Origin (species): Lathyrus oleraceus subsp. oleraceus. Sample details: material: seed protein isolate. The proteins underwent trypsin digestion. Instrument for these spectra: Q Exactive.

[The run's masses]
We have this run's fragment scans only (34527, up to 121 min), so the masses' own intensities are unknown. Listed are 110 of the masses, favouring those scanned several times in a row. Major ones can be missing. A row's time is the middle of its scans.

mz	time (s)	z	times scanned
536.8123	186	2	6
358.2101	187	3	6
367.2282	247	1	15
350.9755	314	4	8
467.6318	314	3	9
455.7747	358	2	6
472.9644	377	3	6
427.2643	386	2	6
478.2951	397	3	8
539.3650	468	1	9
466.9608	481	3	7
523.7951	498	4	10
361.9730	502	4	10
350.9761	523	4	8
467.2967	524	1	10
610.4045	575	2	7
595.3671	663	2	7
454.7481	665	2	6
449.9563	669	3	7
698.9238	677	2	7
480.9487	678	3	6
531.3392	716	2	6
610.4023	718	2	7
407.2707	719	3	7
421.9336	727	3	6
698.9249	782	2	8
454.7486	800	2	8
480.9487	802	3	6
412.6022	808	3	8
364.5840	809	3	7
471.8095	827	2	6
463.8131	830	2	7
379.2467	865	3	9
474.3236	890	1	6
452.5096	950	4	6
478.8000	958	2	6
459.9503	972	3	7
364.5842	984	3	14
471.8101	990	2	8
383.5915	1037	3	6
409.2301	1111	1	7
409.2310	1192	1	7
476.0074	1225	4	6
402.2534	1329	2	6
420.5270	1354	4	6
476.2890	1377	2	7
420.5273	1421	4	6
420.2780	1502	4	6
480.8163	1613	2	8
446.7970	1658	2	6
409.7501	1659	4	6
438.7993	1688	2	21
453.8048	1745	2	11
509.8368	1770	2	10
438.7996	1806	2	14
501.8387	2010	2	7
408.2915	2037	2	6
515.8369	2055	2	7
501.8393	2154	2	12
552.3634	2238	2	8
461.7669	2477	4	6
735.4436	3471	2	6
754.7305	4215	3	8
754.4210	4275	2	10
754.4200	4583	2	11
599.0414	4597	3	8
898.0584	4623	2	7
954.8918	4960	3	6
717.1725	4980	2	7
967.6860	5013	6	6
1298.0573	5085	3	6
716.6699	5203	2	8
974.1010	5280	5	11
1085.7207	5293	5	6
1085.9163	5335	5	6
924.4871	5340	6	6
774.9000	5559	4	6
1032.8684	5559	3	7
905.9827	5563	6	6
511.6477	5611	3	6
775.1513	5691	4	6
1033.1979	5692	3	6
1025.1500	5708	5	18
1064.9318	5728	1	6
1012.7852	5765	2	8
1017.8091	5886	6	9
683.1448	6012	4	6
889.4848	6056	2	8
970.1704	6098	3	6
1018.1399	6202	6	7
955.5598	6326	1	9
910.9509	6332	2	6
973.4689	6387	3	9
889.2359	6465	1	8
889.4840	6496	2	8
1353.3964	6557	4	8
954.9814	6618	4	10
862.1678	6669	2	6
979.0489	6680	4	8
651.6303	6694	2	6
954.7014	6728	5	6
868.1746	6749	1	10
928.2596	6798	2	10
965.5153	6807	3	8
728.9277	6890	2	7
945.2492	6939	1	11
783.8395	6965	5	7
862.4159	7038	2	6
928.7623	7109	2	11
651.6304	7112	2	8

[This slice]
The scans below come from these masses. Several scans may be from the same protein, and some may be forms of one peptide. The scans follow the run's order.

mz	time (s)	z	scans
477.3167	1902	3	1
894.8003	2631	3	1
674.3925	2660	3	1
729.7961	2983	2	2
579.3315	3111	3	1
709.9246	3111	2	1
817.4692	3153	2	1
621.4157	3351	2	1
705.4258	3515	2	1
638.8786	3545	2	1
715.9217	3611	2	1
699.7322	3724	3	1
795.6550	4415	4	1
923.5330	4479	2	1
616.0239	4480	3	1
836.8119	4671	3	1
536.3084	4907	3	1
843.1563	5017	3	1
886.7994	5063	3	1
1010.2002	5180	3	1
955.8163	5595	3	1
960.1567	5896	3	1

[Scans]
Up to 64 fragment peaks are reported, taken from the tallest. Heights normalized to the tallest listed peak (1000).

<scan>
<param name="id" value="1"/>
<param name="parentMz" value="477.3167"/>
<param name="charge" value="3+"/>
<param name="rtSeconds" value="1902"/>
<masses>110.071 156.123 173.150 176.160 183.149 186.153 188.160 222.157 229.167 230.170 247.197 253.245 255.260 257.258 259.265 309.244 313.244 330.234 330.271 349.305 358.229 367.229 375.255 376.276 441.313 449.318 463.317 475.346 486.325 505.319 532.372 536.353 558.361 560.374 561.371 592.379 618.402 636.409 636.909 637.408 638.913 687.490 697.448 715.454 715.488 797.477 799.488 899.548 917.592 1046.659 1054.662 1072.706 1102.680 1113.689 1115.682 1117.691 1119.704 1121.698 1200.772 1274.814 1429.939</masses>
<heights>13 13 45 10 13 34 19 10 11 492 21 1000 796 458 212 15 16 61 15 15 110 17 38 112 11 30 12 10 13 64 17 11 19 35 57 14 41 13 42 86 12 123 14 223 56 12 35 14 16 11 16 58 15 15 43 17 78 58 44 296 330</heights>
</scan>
Sequence: [TMT6plex]-AGK[TMT6plex]PEIK[TMT6plex]
How sure: 0.50
Fragment ions:
  376.28 y1 +K[TMT6plex]
  618.40 y3 +EI
  715.45 y4 +P
  1072.71 y5 +K[TMT6plex]
  358.23 b2 +[TMT6plex]-AG
  715.49 b3 +K[TMT6plex]
  1054.66 b6 +PEI
  697.45 y4-H2O
  330.23 a2
  687.49 a3
  1429.94 precursor
  230.17 cleaved tag

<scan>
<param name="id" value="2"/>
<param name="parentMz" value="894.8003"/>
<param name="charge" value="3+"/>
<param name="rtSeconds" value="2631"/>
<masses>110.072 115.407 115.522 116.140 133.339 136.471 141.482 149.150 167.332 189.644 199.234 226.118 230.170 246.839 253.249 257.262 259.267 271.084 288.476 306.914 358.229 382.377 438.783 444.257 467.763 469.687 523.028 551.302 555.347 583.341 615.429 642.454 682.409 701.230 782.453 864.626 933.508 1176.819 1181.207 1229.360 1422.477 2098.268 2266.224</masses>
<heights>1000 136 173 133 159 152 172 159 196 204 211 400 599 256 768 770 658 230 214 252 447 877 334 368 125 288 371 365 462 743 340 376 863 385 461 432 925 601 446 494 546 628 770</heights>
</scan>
Sequence: [TMT6plex]-QPQVHNVSVSSSGGSGYPQLPTAR
How sure: 0.90
Fragment ions:
  444.26 y4
  782.45 y7 +PQL
  358.23 b1 +[TMT6plex]-Q
  583.34 b3 +PQ
  682.41 b4 +V
  933.51 b6 +HN
  551.30 b8-H2O++
  555.35 a3
  110.07 imm. H
  230.17 cleaved tag

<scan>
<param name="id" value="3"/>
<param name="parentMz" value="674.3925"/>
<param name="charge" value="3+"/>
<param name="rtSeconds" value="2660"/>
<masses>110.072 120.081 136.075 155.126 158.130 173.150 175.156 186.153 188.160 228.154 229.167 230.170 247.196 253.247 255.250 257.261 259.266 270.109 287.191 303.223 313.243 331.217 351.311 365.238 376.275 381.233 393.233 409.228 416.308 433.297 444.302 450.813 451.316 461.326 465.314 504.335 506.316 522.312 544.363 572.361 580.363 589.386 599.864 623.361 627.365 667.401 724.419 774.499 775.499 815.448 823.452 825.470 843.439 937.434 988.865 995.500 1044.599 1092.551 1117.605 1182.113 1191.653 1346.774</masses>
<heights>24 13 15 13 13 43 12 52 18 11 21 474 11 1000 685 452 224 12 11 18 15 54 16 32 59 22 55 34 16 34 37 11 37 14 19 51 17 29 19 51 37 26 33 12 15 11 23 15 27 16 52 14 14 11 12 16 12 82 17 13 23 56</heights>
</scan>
Sequence: [TMT6plex]-TLQK[TMT6plex]PGDGGEFGK[TMT6plex]
How sure: 0.90
Fragment ions:
  376.28 y1 +K[TMT6plex]
  433.30 y2 +G
  580.36 y3 +F
  823.45 y6 +GGE
  995.50 y8 +GD
  1092.55 y9 +P
  331.22 b1 +[TMT6plex]-T
  444.30 b2 +L
  572.36 b3 +Q
  465.31 b4++ +K[TMT6plex]
  599.86 b7++ +PGD
  303.22 a1
  416.31 a2
  544.36 a3
  120.08 imm. F
  230.17 cleaved tag

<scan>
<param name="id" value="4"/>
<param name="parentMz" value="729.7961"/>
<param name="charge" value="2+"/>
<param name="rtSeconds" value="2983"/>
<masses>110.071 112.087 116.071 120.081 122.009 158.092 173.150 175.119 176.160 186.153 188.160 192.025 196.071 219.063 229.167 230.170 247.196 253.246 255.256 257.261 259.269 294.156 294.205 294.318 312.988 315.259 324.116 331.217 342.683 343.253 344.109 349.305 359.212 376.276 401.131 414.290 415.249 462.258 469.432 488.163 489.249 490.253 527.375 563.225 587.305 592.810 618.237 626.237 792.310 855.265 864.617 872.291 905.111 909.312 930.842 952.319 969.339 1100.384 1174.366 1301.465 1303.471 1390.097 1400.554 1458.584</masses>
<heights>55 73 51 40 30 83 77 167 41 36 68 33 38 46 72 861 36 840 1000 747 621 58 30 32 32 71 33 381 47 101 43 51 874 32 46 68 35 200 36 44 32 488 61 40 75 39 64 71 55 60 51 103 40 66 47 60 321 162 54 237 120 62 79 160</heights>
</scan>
Sequence: [+229.1629]-EMPPC[+45.9877]GSSAC[+45.9877]R
How sure: 0.75
Fragment ions:
  175.12 y1 +R
  324.12 y2 +C[+45.9877]
  626.24 y6
  872.29 y8 +PC[+45.9877]
  969.34 y9 +P
  1100.38 y10 +M
  359.21 b1 +[+229.1629]-E
  490.25 b2 +M
  587.31 b3 +P
  158.09 y1-NH3
  855.27 y8-NH3
  952.32 y9-NH3
  331.22 a1
  462.26 a2
  1458.58 precursor
  344.11 int(PPC[+45.9877])
  401.13 int(PPC[+45.9877]G)
  488.16 int(PPC[+45.9877]GS)
  112.09 imm. R-NH3
  230.17 cleaved tag

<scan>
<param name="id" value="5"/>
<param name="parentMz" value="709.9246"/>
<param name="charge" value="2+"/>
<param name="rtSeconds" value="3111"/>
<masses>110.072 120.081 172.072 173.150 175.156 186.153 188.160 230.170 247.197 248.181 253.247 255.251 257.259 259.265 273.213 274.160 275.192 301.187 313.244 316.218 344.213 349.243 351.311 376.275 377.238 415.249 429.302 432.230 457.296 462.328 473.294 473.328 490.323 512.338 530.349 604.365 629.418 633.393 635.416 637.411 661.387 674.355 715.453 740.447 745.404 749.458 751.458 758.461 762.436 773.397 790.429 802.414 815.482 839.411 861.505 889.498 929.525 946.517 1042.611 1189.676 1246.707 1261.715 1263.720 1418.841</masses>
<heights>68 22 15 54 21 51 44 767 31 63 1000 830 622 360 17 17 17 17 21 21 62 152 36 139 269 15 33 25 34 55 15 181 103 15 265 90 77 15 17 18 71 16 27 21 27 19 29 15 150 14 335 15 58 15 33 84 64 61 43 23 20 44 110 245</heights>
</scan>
Sequence: [TMT6plex]-FLNGEVGPK[TMT6plex]
How sure: 0.99
Fragment ions:
  376.28 y1 +K[TMT6plex]
  473.33 y2 +P
  530.35 y3 +G
  629.42 y4 +V
  758.46 y5 +E
  815.48 y6 +G
  929.53 y7 +N
  1042.61 y8 +L
  377.24 b1 +[TMT6plex]-F
  490.32 b2 +L
  604.37 b3 +N
  661.39 b4 +G
  790.43 b5 +E
  889.50 b6 +V
  946.52 b7 +G
  512.34 y3-H2O
  740.45 y5-H2O
  773.40 b5-NH3
  349.24 a1
  462.33 a2
  633.39 a4
  762.44 a5
  861.51 a6
  1418.84 precursor
  120.08 imm. F
  230.17 cleaved tag

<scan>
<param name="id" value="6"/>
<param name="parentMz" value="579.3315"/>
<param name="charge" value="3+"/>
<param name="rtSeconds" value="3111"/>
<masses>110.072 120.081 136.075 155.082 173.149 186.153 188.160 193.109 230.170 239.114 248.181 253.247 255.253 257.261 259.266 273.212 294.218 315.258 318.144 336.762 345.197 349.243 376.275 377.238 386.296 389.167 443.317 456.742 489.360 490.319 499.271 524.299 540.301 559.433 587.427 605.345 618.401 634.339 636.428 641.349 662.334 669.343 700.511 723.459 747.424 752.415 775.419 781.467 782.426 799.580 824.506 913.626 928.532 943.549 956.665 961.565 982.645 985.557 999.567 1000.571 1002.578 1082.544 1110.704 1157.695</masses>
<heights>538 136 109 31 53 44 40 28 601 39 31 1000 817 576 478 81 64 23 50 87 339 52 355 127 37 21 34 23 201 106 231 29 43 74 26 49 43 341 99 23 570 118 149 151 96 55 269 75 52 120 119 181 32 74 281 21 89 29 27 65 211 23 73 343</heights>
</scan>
Sequence: [TMT6plex]-DPGYIHTSFLK[TMT6plex]
How sure: 0.99
Fragment ions:
  376.28 y1 +K[TMT6plex]
  489.36 y2 +L
  636.43 y3 +F
  723.46 y4 +S
  824.51 y5 +T
  961.57 y6 +H
  345.20 b1 +[TMT6plex]-D
  499.27 b3 +PG
  662.33 b4 +Y
  775.42 b5 +I
  456.74 b6++ +H
  943.55 y6-H2O
  1082.54 b8-H2O
  634.34 a4
  747.42 a5
  318.14 int(PGY)
  110.07 imm. H
  120.08 imm. F
  136.08 imm. Y
  230.17 cleaved tag

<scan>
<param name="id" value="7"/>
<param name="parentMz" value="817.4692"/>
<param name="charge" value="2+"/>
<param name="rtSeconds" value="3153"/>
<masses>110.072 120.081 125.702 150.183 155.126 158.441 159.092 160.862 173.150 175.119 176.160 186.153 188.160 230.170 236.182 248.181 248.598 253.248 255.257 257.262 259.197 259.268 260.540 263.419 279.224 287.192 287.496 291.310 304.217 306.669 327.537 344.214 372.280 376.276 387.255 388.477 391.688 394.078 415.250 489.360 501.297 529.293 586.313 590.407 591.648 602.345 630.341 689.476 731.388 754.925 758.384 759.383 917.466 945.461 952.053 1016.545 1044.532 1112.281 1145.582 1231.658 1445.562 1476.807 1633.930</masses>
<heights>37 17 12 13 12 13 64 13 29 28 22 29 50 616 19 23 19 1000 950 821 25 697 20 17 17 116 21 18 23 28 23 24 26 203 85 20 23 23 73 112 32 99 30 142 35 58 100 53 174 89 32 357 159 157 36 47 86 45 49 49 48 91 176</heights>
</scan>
Sequence: [TMT6plex]-GQNTEWVTLK[TMT6plex]
How sure: 0.99
Fragment ions:
  376.28 y1 +K[TMT6plex]
  489.36 y2 +L
  590.41 y3 +T
  689.48 y4 +V
  287.19 b1 +[TMT6plex]-G
  415.25 b2 +Q
  529.29 b3 +N
  630.34 b4 +T
  759.38 b5 +E
  945.46 b6 +W
  1044.53 b7 +V
  1145.58 b8 +T
  259.20 a1
  387.26 a2
  501.30 a3
  602.35 a4
  731.39 a5
  917.47 a6
  1633.93 precursor
  159.09 imm. W
  230.17 cleaved tag

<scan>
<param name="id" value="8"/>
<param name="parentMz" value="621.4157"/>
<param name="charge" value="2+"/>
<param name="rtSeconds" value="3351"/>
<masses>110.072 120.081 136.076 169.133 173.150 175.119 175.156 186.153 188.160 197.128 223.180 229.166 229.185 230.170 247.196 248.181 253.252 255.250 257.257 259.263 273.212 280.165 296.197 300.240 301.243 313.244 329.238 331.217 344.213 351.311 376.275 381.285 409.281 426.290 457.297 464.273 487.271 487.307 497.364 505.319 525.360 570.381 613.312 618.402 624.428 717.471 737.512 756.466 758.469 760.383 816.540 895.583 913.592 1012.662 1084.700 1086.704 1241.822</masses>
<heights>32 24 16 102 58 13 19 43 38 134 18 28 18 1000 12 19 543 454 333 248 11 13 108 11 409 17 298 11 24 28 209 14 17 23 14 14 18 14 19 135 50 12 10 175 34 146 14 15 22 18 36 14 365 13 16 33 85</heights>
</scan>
Sequence: [TMT6plex]-VPVVLEK[TMT6plex]
How sure: 0.99
Fragment ions:
  376.28 y1 +K[TMT6plex]
  505.32 y2 +E
  618.40 y3 +L
  717.47 y4 +V
  816.54 y5 +V
  913.59 y6 +P
  457.30 y6++
  329.24 b1 +[TMT6plex]-V
  426.29 b2 +P
  525.36 b3 +V
  624.43 b4 +V
  737.51 b5 +L
  487.31 y2-H2O
  895.58 y6-H2O
  301.24 a1
  497.36 a3
  1241.82 precursor
  296.20 int(PVV)
  409.28 int(PVVL)
  230.17 cleaved tag

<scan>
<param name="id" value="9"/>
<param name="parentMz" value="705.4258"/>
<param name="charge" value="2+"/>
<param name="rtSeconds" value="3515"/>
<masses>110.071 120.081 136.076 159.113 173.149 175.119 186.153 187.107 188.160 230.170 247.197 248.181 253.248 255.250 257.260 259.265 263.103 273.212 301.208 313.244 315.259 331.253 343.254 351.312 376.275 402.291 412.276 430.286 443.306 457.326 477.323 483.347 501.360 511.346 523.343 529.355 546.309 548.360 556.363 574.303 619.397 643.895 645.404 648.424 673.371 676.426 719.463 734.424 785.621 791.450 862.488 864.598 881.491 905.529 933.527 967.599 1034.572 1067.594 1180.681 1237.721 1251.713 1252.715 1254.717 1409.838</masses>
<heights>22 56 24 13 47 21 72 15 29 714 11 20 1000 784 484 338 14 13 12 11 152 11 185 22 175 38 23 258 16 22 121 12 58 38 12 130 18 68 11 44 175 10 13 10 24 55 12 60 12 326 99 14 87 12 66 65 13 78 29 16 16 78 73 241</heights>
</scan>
Sequence: [TMT6plex]-LSVFDAATK[TMT6plex]
How sure: 0.99
Fragment ions:
  376.28 y1 +K[TMT6plex]
  477.32 y2 +T
  548.36 y3 +A
  619.40 y4 +A
  734.42 y5 +D
  881.49 y6 +F
  1067.59 y8 +SV
  343.25 b1 +[TMT6plex]-L
  430.29 b2 +S
  529.36 b3 +V
  676.43 b4 +F
  791.45 b5 +D
  862.49 b6 +A
  933.53 b7 +A
  1034.57 b8 +T
  412.28 b2-H2O
  511.35 b3-H2O
  315.26 a1
  402.29 a2
  501.36 a3
  648.42 a4
  905.53 a7
  1409.84 precursor
  120.08 imm. F
  230.17 cleaved tag

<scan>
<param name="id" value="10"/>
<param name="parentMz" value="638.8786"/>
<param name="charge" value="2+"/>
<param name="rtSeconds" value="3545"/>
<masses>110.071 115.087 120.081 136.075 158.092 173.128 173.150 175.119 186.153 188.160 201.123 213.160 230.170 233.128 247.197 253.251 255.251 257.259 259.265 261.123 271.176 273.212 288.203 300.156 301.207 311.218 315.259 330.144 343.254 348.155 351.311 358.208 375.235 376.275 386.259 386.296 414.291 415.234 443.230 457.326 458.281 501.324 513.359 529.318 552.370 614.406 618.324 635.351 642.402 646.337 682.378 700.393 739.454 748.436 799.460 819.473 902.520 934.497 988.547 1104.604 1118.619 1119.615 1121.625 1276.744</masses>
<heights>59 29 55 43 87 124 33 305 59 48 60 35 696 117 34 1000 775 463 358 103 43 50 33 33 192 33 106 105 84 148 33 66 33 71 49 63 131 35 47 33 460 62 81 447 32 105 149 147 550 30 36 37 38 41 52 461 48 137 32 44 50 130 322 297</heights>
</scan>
Sequence: [TMT6plex]-IDALPYSIR
How sure: 0.99
Fragment ions:
  175.12 y1 +R
  288.20 y2 +I
  375.24 y3 +S
  635.35 y5 +PY
  748.44 y6 +L
  819.47 y7 +A
  934.50 y8 +D
  343.25 b1 +[TMT6plex]-I
  458.28 b2 +D
  529.32 b3 +A
  642.40 b4 +L
  739.45 b5 +P
  902.52 b6 +Y
  158.09 y1-NH3
  271.18 y2-NH3
  358.21 y3-NH3
  618.32 y5-NH3
  315.26 a1
  501.32 a3
  614.41 a4
  1276.74 precursor
  300.16 int(DAL)
  330.14 int(PYS-H2O)
  348.16 int(PYS)
  136.08 imm. Y
  230.17 cleaved tag

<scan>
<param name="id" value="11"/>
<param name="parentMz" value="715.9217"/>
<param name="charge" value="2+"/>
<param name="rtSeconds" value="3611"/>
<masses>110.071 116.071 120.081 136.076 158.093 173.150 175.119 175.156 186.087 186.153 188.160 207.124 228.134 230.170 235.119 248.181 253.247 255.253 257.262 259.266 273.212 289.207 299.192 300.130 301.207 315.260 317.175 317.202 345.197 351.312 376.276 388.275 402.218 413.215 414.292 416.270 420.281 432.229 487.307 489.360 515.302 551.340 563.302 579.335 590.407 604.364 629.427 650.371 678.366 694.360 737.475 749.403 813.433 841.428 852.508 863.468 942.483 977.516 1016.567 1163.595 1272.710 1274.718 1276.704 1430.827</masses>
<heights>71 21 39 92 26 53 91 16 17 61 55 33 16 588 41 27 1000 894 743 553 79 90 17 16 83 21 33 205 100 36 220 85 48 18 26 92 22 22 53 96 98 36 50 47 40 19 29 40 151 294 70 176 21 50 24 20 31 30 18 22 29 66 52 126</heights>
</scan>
Sequence: [TMT6plex]-SVYDFTLK[TMT6plex]
How sure: 0.99
Fragment ions:
  376.28 y1 +K[TMT6plex]
  489.36 y2 +L
  590.41 y3 +T
  737.48 y4 +F
  852.51 y5 +D
  317.20 b1 +[TMT6plex]-S
  416.27 b2 +V
  579.34 b3 +Y
  694.36 b4 +D
  841.43 b5 +F
  942.48 b6 +T
  289.21 a1
  388.28 a2
  551.34 a3
  813.43 a5
  1430.83 precursor
  120.08 imm. F
  136.08 imm. Y
  230.17 cleaved tag

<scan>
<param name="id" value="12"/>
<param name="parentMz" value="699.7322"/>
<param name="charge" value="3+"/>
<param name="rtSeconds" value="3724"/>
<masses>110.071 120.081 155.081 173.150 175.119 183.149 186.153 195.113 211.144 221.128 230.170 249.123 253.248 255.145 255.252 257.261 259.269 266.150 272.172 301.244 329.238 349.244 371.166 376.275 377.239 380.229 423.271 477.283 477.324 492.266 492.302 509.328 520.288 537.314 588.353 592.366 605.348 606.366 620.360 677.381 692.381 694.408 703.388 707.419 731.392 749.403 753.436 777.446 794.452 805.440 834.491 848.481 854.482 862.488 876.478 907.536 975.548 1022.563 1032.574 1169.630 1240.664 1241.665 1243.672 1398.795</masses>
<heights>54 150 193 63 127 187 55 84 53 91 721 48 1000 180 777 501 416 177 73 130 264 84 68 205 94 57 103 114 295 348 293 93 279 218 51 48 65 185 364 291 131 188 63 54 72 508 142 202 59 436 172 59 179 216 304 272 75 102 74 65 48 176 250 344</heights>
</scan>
Sequence: [TMT6plex]-VYQGQAVGPITFETK[TMT6plex] via the M+1 peak
How sure: 0.99
Fragment ions:
  376.28 y1 +K[TMT6plex]
  477.32 y2 +T
  606.37 y3 +E
  753.44 y4 +F
  854.48 y5 +T
  329.24 b1 +[TMT6plex]-V
  492.30 b2 +Y
  620.36 b3 +Q
  677.38 b4 +G
  805.44 b5 +Q
  876.48 b6 +A
  975.55 b7 +V
  1032.57 b8 +G
  588.35 y3-H2O
  301.24 a1
  592.37 a3
  777.45 a5
  848.48 a6
  120.08 imm. F
  230.17 cleaved tag

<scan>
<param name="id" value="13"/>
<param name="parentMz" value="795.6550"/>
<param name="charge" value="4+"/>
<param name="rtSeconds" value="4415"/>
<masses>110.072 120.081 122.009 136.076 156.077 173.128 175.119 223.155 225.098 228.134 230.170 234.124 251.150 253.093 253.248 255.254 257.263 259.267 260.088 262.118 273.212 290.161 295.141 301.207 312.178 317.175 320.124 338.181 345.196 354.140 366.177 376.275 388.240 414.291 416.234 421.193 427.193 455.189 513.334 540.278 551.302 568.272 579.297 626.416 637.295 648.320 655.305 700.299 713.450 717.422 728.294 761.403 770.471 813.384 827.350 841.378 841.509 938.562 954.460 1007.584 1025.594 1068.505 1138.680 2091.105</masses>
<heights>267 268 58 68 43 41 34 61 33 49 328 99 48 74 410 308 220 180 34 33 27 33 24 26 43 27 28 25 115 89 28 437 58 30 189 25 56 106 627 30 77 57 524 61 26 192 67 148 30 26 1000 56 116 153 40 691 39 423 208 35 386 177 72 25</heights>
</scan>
Sequence: [+229.1629]-DAYC[+45.9877]LLNFGDSITTDHISPAGSIHK[+229.1629]
How sure: 0.90
Fragment ions:
  376.28 y1 +K[+229.1629]
  513.33 y2 +H
  626.42 y3 +I
  713.45 y4 +S
  770.47 y5 +G
  841.51 y6 +A
  938.56 y7 +P
  1025.59 y8 +S
  1138.68 y9 +I
  345.20 b1 +[+229.1629]-D
  416.23 b2 +A
  579.30 b3 +Y
  728.29 b4 +C[+45.9877]
  841.38 b5 +L
  954.46 b6 +L
  1068.51 b7 +N
  1007.58 y8-H2O
  388.24 a2
  551.30 a3
  700.30 a4
  813.38 a5
  223.16 int(HI-CO)
  225.10 int(DH-CO)
  228.13 int(LN)
  234.12 int(NF-CO)
  251.15 int(HI)
  253.09 int(DH)
  260.09 int(GDS)
  262.12 int(NF)
  320.12 int(FGD)
  338.18 int(HIS)
  354.14 int(TDH)
  366.18 int(DHI)
  455.19 int(TTDH)
  110.07 imm. H
  120.08 imm. F
  136.08 imm. Y
  230.17 cleaved tag

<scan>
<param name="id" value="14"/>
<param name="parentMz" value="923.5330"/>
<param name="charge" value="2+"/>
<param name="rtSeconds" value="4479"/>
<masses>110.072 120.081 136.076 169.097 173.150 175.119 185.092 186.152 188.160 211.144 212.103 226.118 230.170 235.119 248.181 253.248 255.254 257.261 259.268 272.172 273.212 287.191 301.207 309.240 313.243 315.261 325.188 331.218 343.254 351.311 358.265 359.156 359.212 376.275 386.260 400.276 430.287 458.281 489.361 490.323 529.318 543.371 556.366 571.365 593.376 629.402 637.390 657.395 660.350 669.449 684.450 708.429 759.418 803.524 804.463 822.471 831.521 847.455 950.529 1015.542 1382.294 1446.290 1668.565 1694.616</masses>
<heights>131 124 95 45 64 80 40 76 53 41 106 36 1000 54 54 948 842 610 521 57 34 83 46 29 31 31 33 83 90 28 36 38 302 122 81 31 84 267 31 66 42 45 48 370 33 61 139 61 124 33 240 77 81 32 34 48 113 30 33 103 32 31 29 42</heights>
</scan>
Sequence: [TMT6plex]-EVLLFPAMK[TMT6plex]PQD
How sure: 0.98
Fragment ions:
  359.16 y3 +PQD
  847.46 y5 +MK[TMT6plex]
  1015.54 y7 +PA
  359.21 b1 +[TMT6plex]-E
  458.28 b2 +V
  571.37 b3 +L
  684.45 b4 +L
  831.52 b5 +F
  331.22 a1
  430.29 a2
  543.37 a3
  803.52 a5
  657.40 int(PAMK[TMT6plex])
  120.08 imm. F
  230.17 cleaved tag

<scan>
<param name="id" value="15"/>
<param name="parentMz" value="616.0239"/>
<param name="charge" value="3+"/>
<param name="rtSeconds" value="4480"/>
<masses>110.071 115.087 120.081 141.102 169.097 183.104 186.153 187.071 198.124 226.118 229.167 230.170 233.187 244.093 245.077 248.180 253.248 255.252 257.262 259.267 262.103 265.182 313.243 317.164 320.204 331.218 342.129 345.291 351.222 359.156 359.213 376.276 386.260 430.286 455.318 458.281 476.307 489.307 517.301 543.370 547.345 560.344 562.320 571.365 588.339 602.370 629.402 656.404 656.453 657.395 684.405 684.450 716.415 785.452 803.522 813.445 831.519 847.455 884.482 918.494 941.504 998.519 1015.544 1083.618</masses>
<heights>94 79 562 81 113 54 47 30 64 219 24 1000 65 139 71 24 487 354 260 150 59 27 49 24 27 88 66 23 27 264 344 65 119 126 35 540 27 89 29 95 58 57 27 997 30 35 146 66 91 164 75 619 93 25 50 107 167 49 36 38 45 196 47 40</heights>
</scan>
The same neutral mass as scan 14, at another charge and at about the same time. Shared peaks include scan 14's b1, b2, b3, b4, b5, y3, y5 and y7.
Sequence: [TMT6plex]-EVLLFPAMK[TMT6plex]PQD
How sure: 0.99
Fragment ions:
  262.10 y2 +QD
  359.16 y3 +P
  716.42 y4 +K[TMT6plex]
  847.46 y5 +M
  918.49 y6 +A
  1015.54 y7 +P
  359.21 b1 +[TMT6plex]-E
  458.28 b2 +V
  571.37 b3 +L
  684.45 b4 +L
  831.52 b5 +F
  244.09 y2-H2O
  245.08 y2-NH3
  342.13 y3-NH3
  998.52 y7-NH3
  331.22 a1
  430.29 a2
  543.37 a3
  656.45 a4
  803.52 a5
  141.10 int(PA-CO)
  169.10 int(PA)
  198.12 int(PQ-CO)
  226.12 int(PQ)
  455.32 int(K[TMT6plex]P)
  489.31 int(MK[TMT6plex])
  560.34 int(AMK[TMT6plex])
  657.40 int(PAMK[TMT6plex])
  120.08 imm. F
  230.17 cleaved tag

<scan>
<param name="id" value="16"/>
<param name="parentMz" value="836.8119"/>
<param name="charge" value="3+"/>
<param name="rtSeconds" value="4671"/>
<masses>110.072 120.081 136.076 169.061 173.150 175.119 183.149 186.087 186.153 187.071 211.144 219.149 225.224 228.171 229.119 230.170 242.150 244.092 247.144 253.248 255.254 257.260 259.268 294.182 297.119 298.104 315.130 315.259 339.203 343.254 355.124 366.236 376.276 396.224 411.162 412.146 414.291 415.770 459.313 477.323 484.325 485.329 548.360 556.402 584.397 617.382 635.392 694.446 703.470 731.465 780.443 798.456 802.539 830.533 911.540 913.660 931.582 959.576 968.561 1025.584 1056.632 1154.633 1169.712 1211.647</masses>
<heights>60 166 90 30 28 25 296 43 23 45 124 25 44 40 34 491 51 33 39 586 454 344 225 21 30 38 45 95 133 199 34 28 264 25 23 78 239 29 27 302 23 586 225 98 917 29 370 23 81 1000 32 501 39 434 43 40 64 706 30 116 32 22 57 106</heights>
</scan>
Sequence: [TMT6plex]-IAAVFVEPIQGEGGIYSATK[TMT6plex]
How sure: 0.99
Fragment ions:
  376.28 y1 +K[TMT6plex]
  477.32 y2 +T
  548.36 y3 +A
  635.39 y4 +S
  798.46 y5 +Y
  911.54 y6 +I
  968.56 y7 +G
  1025.58 y8 +G
  1154.63 y9 +E
  1211.65 y10 +G
  343.25 b1 +[TMT6plex]-I
  414.29 b2 +A
  485.33 b3 +A
  584.40 b4 +V
  731.47 b5 +F
  830.53 b6 +V
  959.58 b7 +E
  1056.63 b8 +P
  1169.71 b9 +I
  459.31 y2-H2O
  617.38 y4-H2O
  780.44 y5-H2O
  315.26 a1
  556.40 a4
  703.47 a5
  802.54 a6
  931.58 a7
  169.06 int(GE-H2O)
  183.15 int(PI-CO)
  186.09 int(QG)
  187.07 int(GE)
  211.14 int(PI)
  219.15 int(VF-CO)
  229.12 int(VE)
  242.15 int(IQ)
  244.09 int(GEG)
  247.14 int(VF)
  297.12 int(QGE-H2O)
  315.13 int(QGE)
  339.20 int(PIQ)
  396.22 int(PIQG)
  120.08 imm. F
  136.08 imm. Y
  230.17 cleaved tag

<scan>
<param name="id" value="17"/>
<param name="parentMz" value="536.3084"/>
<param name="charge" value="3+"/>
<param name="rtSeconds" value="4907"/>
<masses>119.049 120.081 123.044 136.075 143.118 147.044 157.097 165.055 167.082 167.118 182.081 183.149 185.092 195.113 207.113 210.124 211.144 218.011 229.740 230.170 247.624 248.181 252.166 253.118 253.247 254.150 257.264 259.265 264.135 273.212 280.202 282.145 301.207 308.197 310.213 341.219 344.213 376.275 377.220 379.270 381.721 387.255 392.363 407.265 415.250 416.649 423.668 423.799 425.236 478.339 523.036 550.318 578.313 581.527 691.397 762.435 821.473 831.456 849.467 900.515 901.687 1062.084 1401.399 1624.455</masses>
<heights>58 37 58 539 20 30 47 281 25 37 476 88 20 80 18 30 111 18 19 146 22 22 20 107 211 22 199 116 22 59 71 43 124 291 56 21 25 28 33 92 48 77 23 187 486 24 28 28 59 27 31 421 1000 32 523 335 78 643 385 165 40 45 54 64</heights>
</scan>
Sequence: [TMT6plex]-ANYLASPPLVVAY
How sure: 0.99
Fragment ions:
  182.08 y1 +Y
  253.12 y2 +A
  301.21 b1 +[TMT6plex]-A
  415.25 b2 +N
  578.31 b3 +Y
  691.40 b4 +L
  762.44 b5 +A
  849.47 b6 +S
  831.46 b6-H2O
  273.21 a1
  387.26 a2
  550.32 a3
  821.47 a6
  157.10 int(SP-CO)
  167.08 int(SP-H2O)
  167.12 int(PP-CO)
  183.15 int(PL-CO)
  185.09 int(SP)
  195.11 int(PP)
  211.14 int(PL)
  264.14 int(SPP-H2O)
  282.15 int(SPP)
  308.20 int(PPL)
  310.21 int(PLV)
  407.27 int(PPLV)
  136.08 imm. Y
  230.17 cleaved tag

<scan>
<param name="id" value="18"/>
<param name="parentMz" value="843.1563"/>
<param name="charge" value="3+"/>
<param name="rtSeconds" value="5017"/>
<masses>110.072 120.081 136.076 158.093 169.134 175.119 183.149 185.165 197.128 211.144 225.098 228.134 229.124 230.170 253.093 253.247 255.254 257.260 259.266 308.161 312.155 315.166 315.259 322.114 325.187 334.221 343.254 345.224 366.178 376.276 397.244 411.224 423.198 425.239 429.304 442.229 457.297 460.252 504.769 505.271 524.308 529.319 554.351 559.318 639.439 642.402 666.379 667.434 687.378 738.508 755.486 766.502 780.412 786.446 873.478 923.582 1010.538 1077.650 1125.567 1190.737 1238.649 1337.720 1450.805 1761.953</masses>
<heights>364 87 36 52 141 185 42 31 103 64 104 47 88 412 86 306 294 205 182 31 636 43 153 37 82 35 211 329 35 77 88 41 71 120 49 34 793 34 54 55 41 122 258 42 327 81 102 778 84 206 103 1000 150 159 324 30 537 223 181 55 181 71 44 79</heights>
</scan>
Sequence: [TMT6plex]-INPLVPVDLVIDHSVQVDVAR
How sure: 0.99
Fragment ions:
  175.12 y1 +R
  345.22 y3 +VA
  460.25 y4 +D
  559.32 y5 +V
  687.38 y6 +Q
  786.45 y7 +V
  873.48 y8 +S
  1010.54 y9 +H
  1125.57 y10 +D
  1238.65 y11 +I
  1337.72 y12 +V
  1450.81 y13 +L
  1761.95 y16 +PVD
  343.25 b1 +[TMT6plex]-I
  457.30 b2 +N
  554.35 b3 +P
  667.43 b4 +L
  766.50 b5 +V
  1077.65 b8 +PVD
  1190.74 b9 +L
  158.09 y1-NH3
  315.26 a1
  429.30 a2
  639.44 a4
  738.51 a5
  169.13 int(VP-CO)
  183.15 int(PL-CO)
  197.13 int(VP)
  211.14 int(PL)
  225.10 int(HS)
  228.13 int(VQ)
  253.09 int(DH)
  312.16 int(PVD)
  315.17 int(SVQ)
  325.19 int(NPL)
  366.18 int(IDH)
  411.22 int(VPVD)
  425.24 int(PVDL)
  442.23 int(VQVD)
  524.31 int(PVDLV)
  110.07 imm. H
  230.17 cleaved tag

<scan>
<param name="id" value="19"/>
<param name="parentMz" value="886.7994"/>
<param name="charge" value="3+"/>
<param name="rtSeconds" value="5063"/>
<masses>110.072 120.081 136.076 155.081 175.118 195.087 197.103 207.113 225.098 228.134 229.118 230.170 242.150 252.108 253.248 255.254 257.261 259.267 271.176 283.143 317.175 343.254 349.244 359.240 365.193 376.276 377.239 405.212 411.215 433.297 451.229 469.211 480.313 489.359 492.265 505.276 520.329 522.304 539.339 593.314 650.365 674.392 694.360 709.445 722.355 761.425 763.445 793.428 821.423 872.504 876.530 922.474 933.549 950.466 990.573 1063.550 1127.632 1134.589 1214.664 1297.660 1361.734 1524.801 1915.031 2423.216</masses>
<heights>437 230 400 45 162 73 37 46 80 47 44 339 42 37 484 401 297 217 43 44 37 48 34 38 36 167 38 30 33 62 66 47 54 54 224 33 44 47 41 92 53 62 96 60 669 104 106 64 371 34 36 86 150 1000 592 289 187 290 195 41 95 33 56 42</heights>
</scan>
Sequence: [TMT6plex]-FDTEVELAYFSHGGILQYAIR
How sure: 0.99
Fragment ions:
  175.12 y1 +R
  359.24 y3 +AI
  522.30 y4 +Y
  650.37 y5 +Q
  763.45 y6 +L
  876.53 y7 +I
  933.55 y8 +G
  990.57 y9 +G
  1127.63 y10 +H
  1214.66 y11 +S
  1361.73 y12 +F
  1524.80 y13 +Y
  377.24 b1 +[TMT6plex]-F
  492.27 b2 +D
  593.31 b3 +T
  722.36 b4 +E
  821.42 b5 +V
  950.47 b6 +E
  1063.55 b7 +L
  1134.59 b8 +A
  1297.66 b9 +Y
  271.18 y2-NH3
  505.28 y4-NH3
  317.18 y5-NH3++
  349.24 a1
  694.36 a4
  793.43 a5
  922.47 a6
  195.09 int(HG)
  197.10 int(SH-CO)
  225.10 int(SH)
  228.13 int(GGI)
  229.12 int(EV)
  242.15 int(LQ)
  252.11 int(HGG)
  365.19 int(HGGI)
  405.21 int(LQY)
  469.21 int(AYFS)
  110.07 imm. H
  120.08 imm. F
  136.08 imm. Y
  230.17 cleaved tag

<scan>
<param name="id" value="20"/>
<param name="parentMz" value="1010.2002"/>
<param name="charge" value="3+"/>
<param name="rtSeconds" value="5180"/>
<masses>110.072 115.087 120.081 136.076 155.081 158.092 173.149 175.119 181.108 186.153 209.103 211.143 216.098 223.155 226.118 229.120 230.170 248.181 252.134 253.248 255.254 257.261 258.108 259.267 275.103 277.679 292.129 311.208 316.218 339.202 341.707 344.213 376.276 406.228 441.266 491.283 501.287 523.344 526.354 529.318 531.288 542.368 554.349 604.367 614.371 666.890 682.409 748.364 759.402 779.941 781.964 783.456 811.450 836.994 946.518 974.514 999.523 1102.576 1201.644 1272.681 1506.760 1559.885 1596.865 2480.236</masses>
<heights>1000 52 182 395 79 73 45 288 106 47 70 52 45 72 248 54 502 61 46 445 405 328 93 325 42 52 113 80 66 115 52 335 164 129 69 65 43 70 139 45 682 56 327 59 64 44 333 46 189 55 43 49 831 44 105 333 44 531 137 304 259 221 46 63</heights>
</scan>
Sequence: [TMT6plex]-NPIQEYQVAHIPGALFFDIDGIADR
How sure: 0.99
Fragment ions:
  175.12 y1 +R
  531.29 y5
  759.40 y7 +ID
  1506.76 y14
  344.21 b1 +[TMT6plex]-N
  441.27 b2 +P
  554.35 b3 +I
  682.41 b4 +Q
  811.45 b5 +E
  974.51 b6 +Y
  1102.58 b7 +Q
  1201.64 b8 +V
  1272.68 b9 +A
  158.09 y1-NH3
  316.22 a1
  526.35 a3
  783.46 a5
  946.52 a6
  155.08 int(PG)
  181.11 int(AH-CO)
  209.10 int(AH)
  211.14 int(PI)
  226.12 int(PGA)
  229.12 int(DI)
  258.11 int(QE)
  292.13 int(YQ)
  339.20 int(PIQ)
  110.07 imm. H
  120.08 imm. F
  136.08 imm. Y
  230.17 cleaved tag

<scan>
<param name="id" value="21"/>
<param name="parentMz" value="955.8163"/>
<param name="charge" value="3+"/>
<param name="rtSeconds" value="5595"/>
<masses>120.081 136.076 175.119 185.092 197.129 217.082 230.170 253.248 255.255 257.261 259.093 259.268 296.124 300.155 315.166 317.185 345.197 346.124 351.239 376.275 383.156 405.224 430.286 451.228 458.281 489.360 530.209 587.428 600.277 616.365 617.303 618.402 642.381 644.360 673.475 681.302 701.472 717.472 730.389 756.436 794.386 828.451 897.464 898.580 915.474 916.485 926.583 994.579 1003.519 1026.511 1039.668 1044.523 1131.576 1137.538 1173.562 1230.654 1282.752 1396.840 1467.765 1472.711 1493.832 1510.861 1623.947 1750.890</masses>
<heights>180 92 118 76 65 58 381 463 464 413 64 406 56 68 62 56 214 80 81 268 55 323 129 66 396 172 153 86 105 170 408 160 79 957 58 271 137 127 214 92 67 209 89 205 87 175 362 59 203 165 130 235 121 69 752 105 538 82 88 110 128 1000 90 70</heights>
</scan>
Sequence: [TMT6plex]-DIWPSSEEIADVVQSSVLPDM[Oxidation]FR
How sure: 0.99
Fragment ions:
  175.12 y1 +R
  681.30 y5
  794.39 y6 +L
  345.20 b1 +[TMT6plex]-D
  458.28 b2 +I
  644.36 b3 +W
  828.45 b5 +PS
  915.47 b6 +S
  1044.52 b7 +E
  1173.56 b8 +E
  1472.71 b11 +IAD
  405.22 y3-CH4SO
  617.30 y5-CH4SO
  730.39 y6-CH4SO
  916.49 y8-CH4SO
  1003.52 y9-CH4SO
  1131.58 y10-CH4SO
  1230.65 y11-CH4SO
  897.46 b6-H2O
  1026.51 b7-H2O
  430.29 a2
  616.37 a3
  300.16 int(IAD)
  315.17 int(VQS)
  346.12 int(SEE)
  530.21 int(PSSEE)
  120.08 imm. F
  230.17 cleaved tag

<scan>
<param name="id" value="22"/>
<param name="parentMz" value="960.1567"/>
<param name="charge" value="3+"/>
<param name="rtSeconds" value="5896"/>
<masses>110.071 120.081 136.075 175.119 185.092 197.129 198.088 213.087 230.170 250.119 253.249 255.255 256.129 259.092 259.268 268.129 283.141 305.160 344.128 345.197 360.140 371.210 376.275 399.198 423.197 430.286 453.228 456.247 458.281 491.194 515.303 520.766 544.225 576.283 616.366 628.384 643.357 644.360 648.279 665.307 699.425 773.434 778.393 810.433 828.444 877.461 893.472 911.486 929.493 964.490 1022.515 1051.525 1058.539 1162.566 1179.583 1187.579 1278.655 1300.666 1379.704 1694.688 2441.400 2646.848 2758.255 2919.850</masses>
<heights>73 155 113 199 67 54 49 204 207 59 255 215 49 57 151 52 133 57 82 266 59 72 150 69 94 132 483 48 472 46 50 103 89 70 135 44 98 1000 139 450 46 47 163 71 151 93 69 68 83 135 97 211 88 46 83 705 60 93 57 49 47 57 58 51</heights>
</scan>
Sequence: [TMT6plex]-DIWPSTEEIAQTVQSSVLPDMFR
How sure: 0.99
Fragment ions:
  175.12 y1 +R
  453.23 y3 +MF
  665.31 y5 +PD
  778.39 y6 +L
  877.46 y7 +V
  964.49 y8 +S
  1051.53 y9 +S
  1179.58 y10 +Q
  1278.66 y11 +V
  1379.70 y12 +T
  345.20 b1 +[TMT6plex]-D
  458.28 b2 +I
  644.36 b3 +W
  828.44 b5 +PS
  929.49 b6 +T
  1058.54 b7 +E
  1187.58 b8 +E
  1300.67 b9 +I
  305.16 y2-NH3
  648.28 y5-NH3
  1162.57 y10-NH3
  810.43 b5-H2O
  911.49 b6-H2O
  430.29 a2
  616.37 a3
  185.09 int(PS)
  213.09 int(PD)
  259.09 int(EE)
  344.13 int(PDM)
  360.14 int(TEE)
  491.19 int(PDMF)
  544.23 int(PSTEE)
  120.08 imm. F
  230.17 cleaved tag

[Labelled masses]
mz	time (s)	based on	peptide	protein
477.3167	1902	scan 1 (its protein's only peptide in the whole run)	[TMT6plex]-AGK[TMT6plex]PEIK[TMT6plex] (only a guess)	Uncharacterized protein (A0A9D5GZC7), if the peptide is right (rests on one peptide)
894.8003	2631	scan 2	[TMT6plex]-QPQVHNVSVSSSGGSGYPQLPTAR	DUF1421 domain-containing protein (A0A9D5GUN4)
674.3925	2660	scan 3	[TMT6plex]-TLQK[TMT6plex]PGDGGEFGK[TMT6plex]	Aconitate hydratase (A0A9D4YK54)
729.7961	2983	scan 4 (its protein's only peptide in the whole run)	[+229.1629]-EMPPC[+45.9877]GSSAC[+45.9877]R (uncertain)	Albumin-1 B (P62927), if the peptide is right (rests on one peptide)
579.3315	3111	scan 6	[TMT6plex]-DPGYIHTSFLK[TMT6plex]	Purple acid phosphatase (A0A9D5AS75)
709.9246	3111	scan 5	[TMT6plex]-FLNGEVGPK[TMT6plex]	Aconitate hydratase (A0A9D4YK54)
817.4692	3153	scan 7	[TMT6plex]-GQNTEWVTLK[TMT6plex]	Purple acid phosphatase (A0A9D5AS75)
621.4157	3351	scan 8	[TMT6plex]-VPVVLEK[TMT6plex]	acetylornithine transaminase (A0A9D5B529)
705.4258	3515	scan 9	[TMT6plex]-LSVFDAATK[TMT6plex]	Aconitate hydratase (A0A9D4YK54)
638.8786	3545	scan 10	[TMT6plex]-IDALPYSIR	Aconitate hydratase (A0A9D4YK54)
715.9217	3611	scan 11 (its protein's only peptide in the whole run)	[TMT6plex]-SVYDFTLK[TMT6plex]	Glutathione peroxidase (A0A9D4VI11) (rests on one peptide)
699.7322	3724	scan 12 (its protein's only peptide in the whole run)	[TMT6plex]-VYQGQAVGPITFETK[TMT6plex] via the M+1 peak	Sulfurtransferase (A0A9D4YKE6) (rests on one peptide)
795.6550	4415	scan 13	[+229.1629]-DAYC[+45.9877]LLNFGDSITTDHISPAGSIHK[+229.1629]	Aconitate hydratase (A0A9D4YK54)
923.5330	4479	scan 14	[TMT6plex]-EVLLFPAMK[TMT6plex]PQD	Lysine--tRNA ligase (A0A9D5GYN3)
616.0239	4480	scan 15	[TMT6plex]-EVLLFPAMK[TMT6plex]PQD	Lysine--tRNA ligase (A0A9D5GYN3)
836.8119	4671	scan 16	[TMT6plex]-IAAVFVEPIQGEGGIYSATK[TMT6plex]	acetylornithine transaminase (A0A9D5B529)
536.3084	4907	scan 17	[TMT6plex]-ANYLASPPLVVAY	Aconitate hydratase (A0A9D4YK54)
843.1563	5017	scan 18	[TMT6plex]-INPLVPVDLVIDHSVQVDVAR	Aconitate hydratase (A0A9D4YK54)
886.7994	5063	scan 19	[TMT6plex]-FDTEVELAYFSHGGILQYAIR	Aconitate hydratase (A0A9D4YK54)
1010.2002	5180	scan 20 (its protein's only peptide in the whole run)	[TMT6plex]-NPIQEYQVAHIPGALFFDIDGIADR	Sulfurtransferase (A0A9D4YKE6) (rests on one peptide)
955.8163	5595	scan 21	[TMT6plex]-DIWPSSEEIADVVQSSVLPDM[Oxidation]FR	Aconitate hydratase (A0A9D4YK54)
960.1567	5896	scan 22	[TMT6plex]-DIWPSTEEIAQTVQSSVLPDMFR	a variant or close relative of Aconitate hydratase (A0A9D4YK54)

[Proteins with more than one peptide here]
- Scans 3, 5, 9, 10, 13, 17, 18, 19, 21 and 22: 10 peptides of Aconitate hydratase (KIW84_024425, A0A9D4YK54) or of its close relatives.
- Scans 6 and 7: 2 peptides of Purple acid phosphatase (KIW84_043786, A0A9D5AS75). These scans cover residues 61-70 and 239-249 of its 615 residues.
- Scans 8 and 16: 2 peptides of acetylornithine transaminase (KIW84_034826, A0A9D5B529). These scans cover residues 83-89 and 250-269 of its 469 residues.
- Scans 12 and 20: 2 peptides of Sulfurtransferase (KIW84_010268, A0A9D4YKE6). These scans cover residues 107-131 and 225-239 of its 377 residues.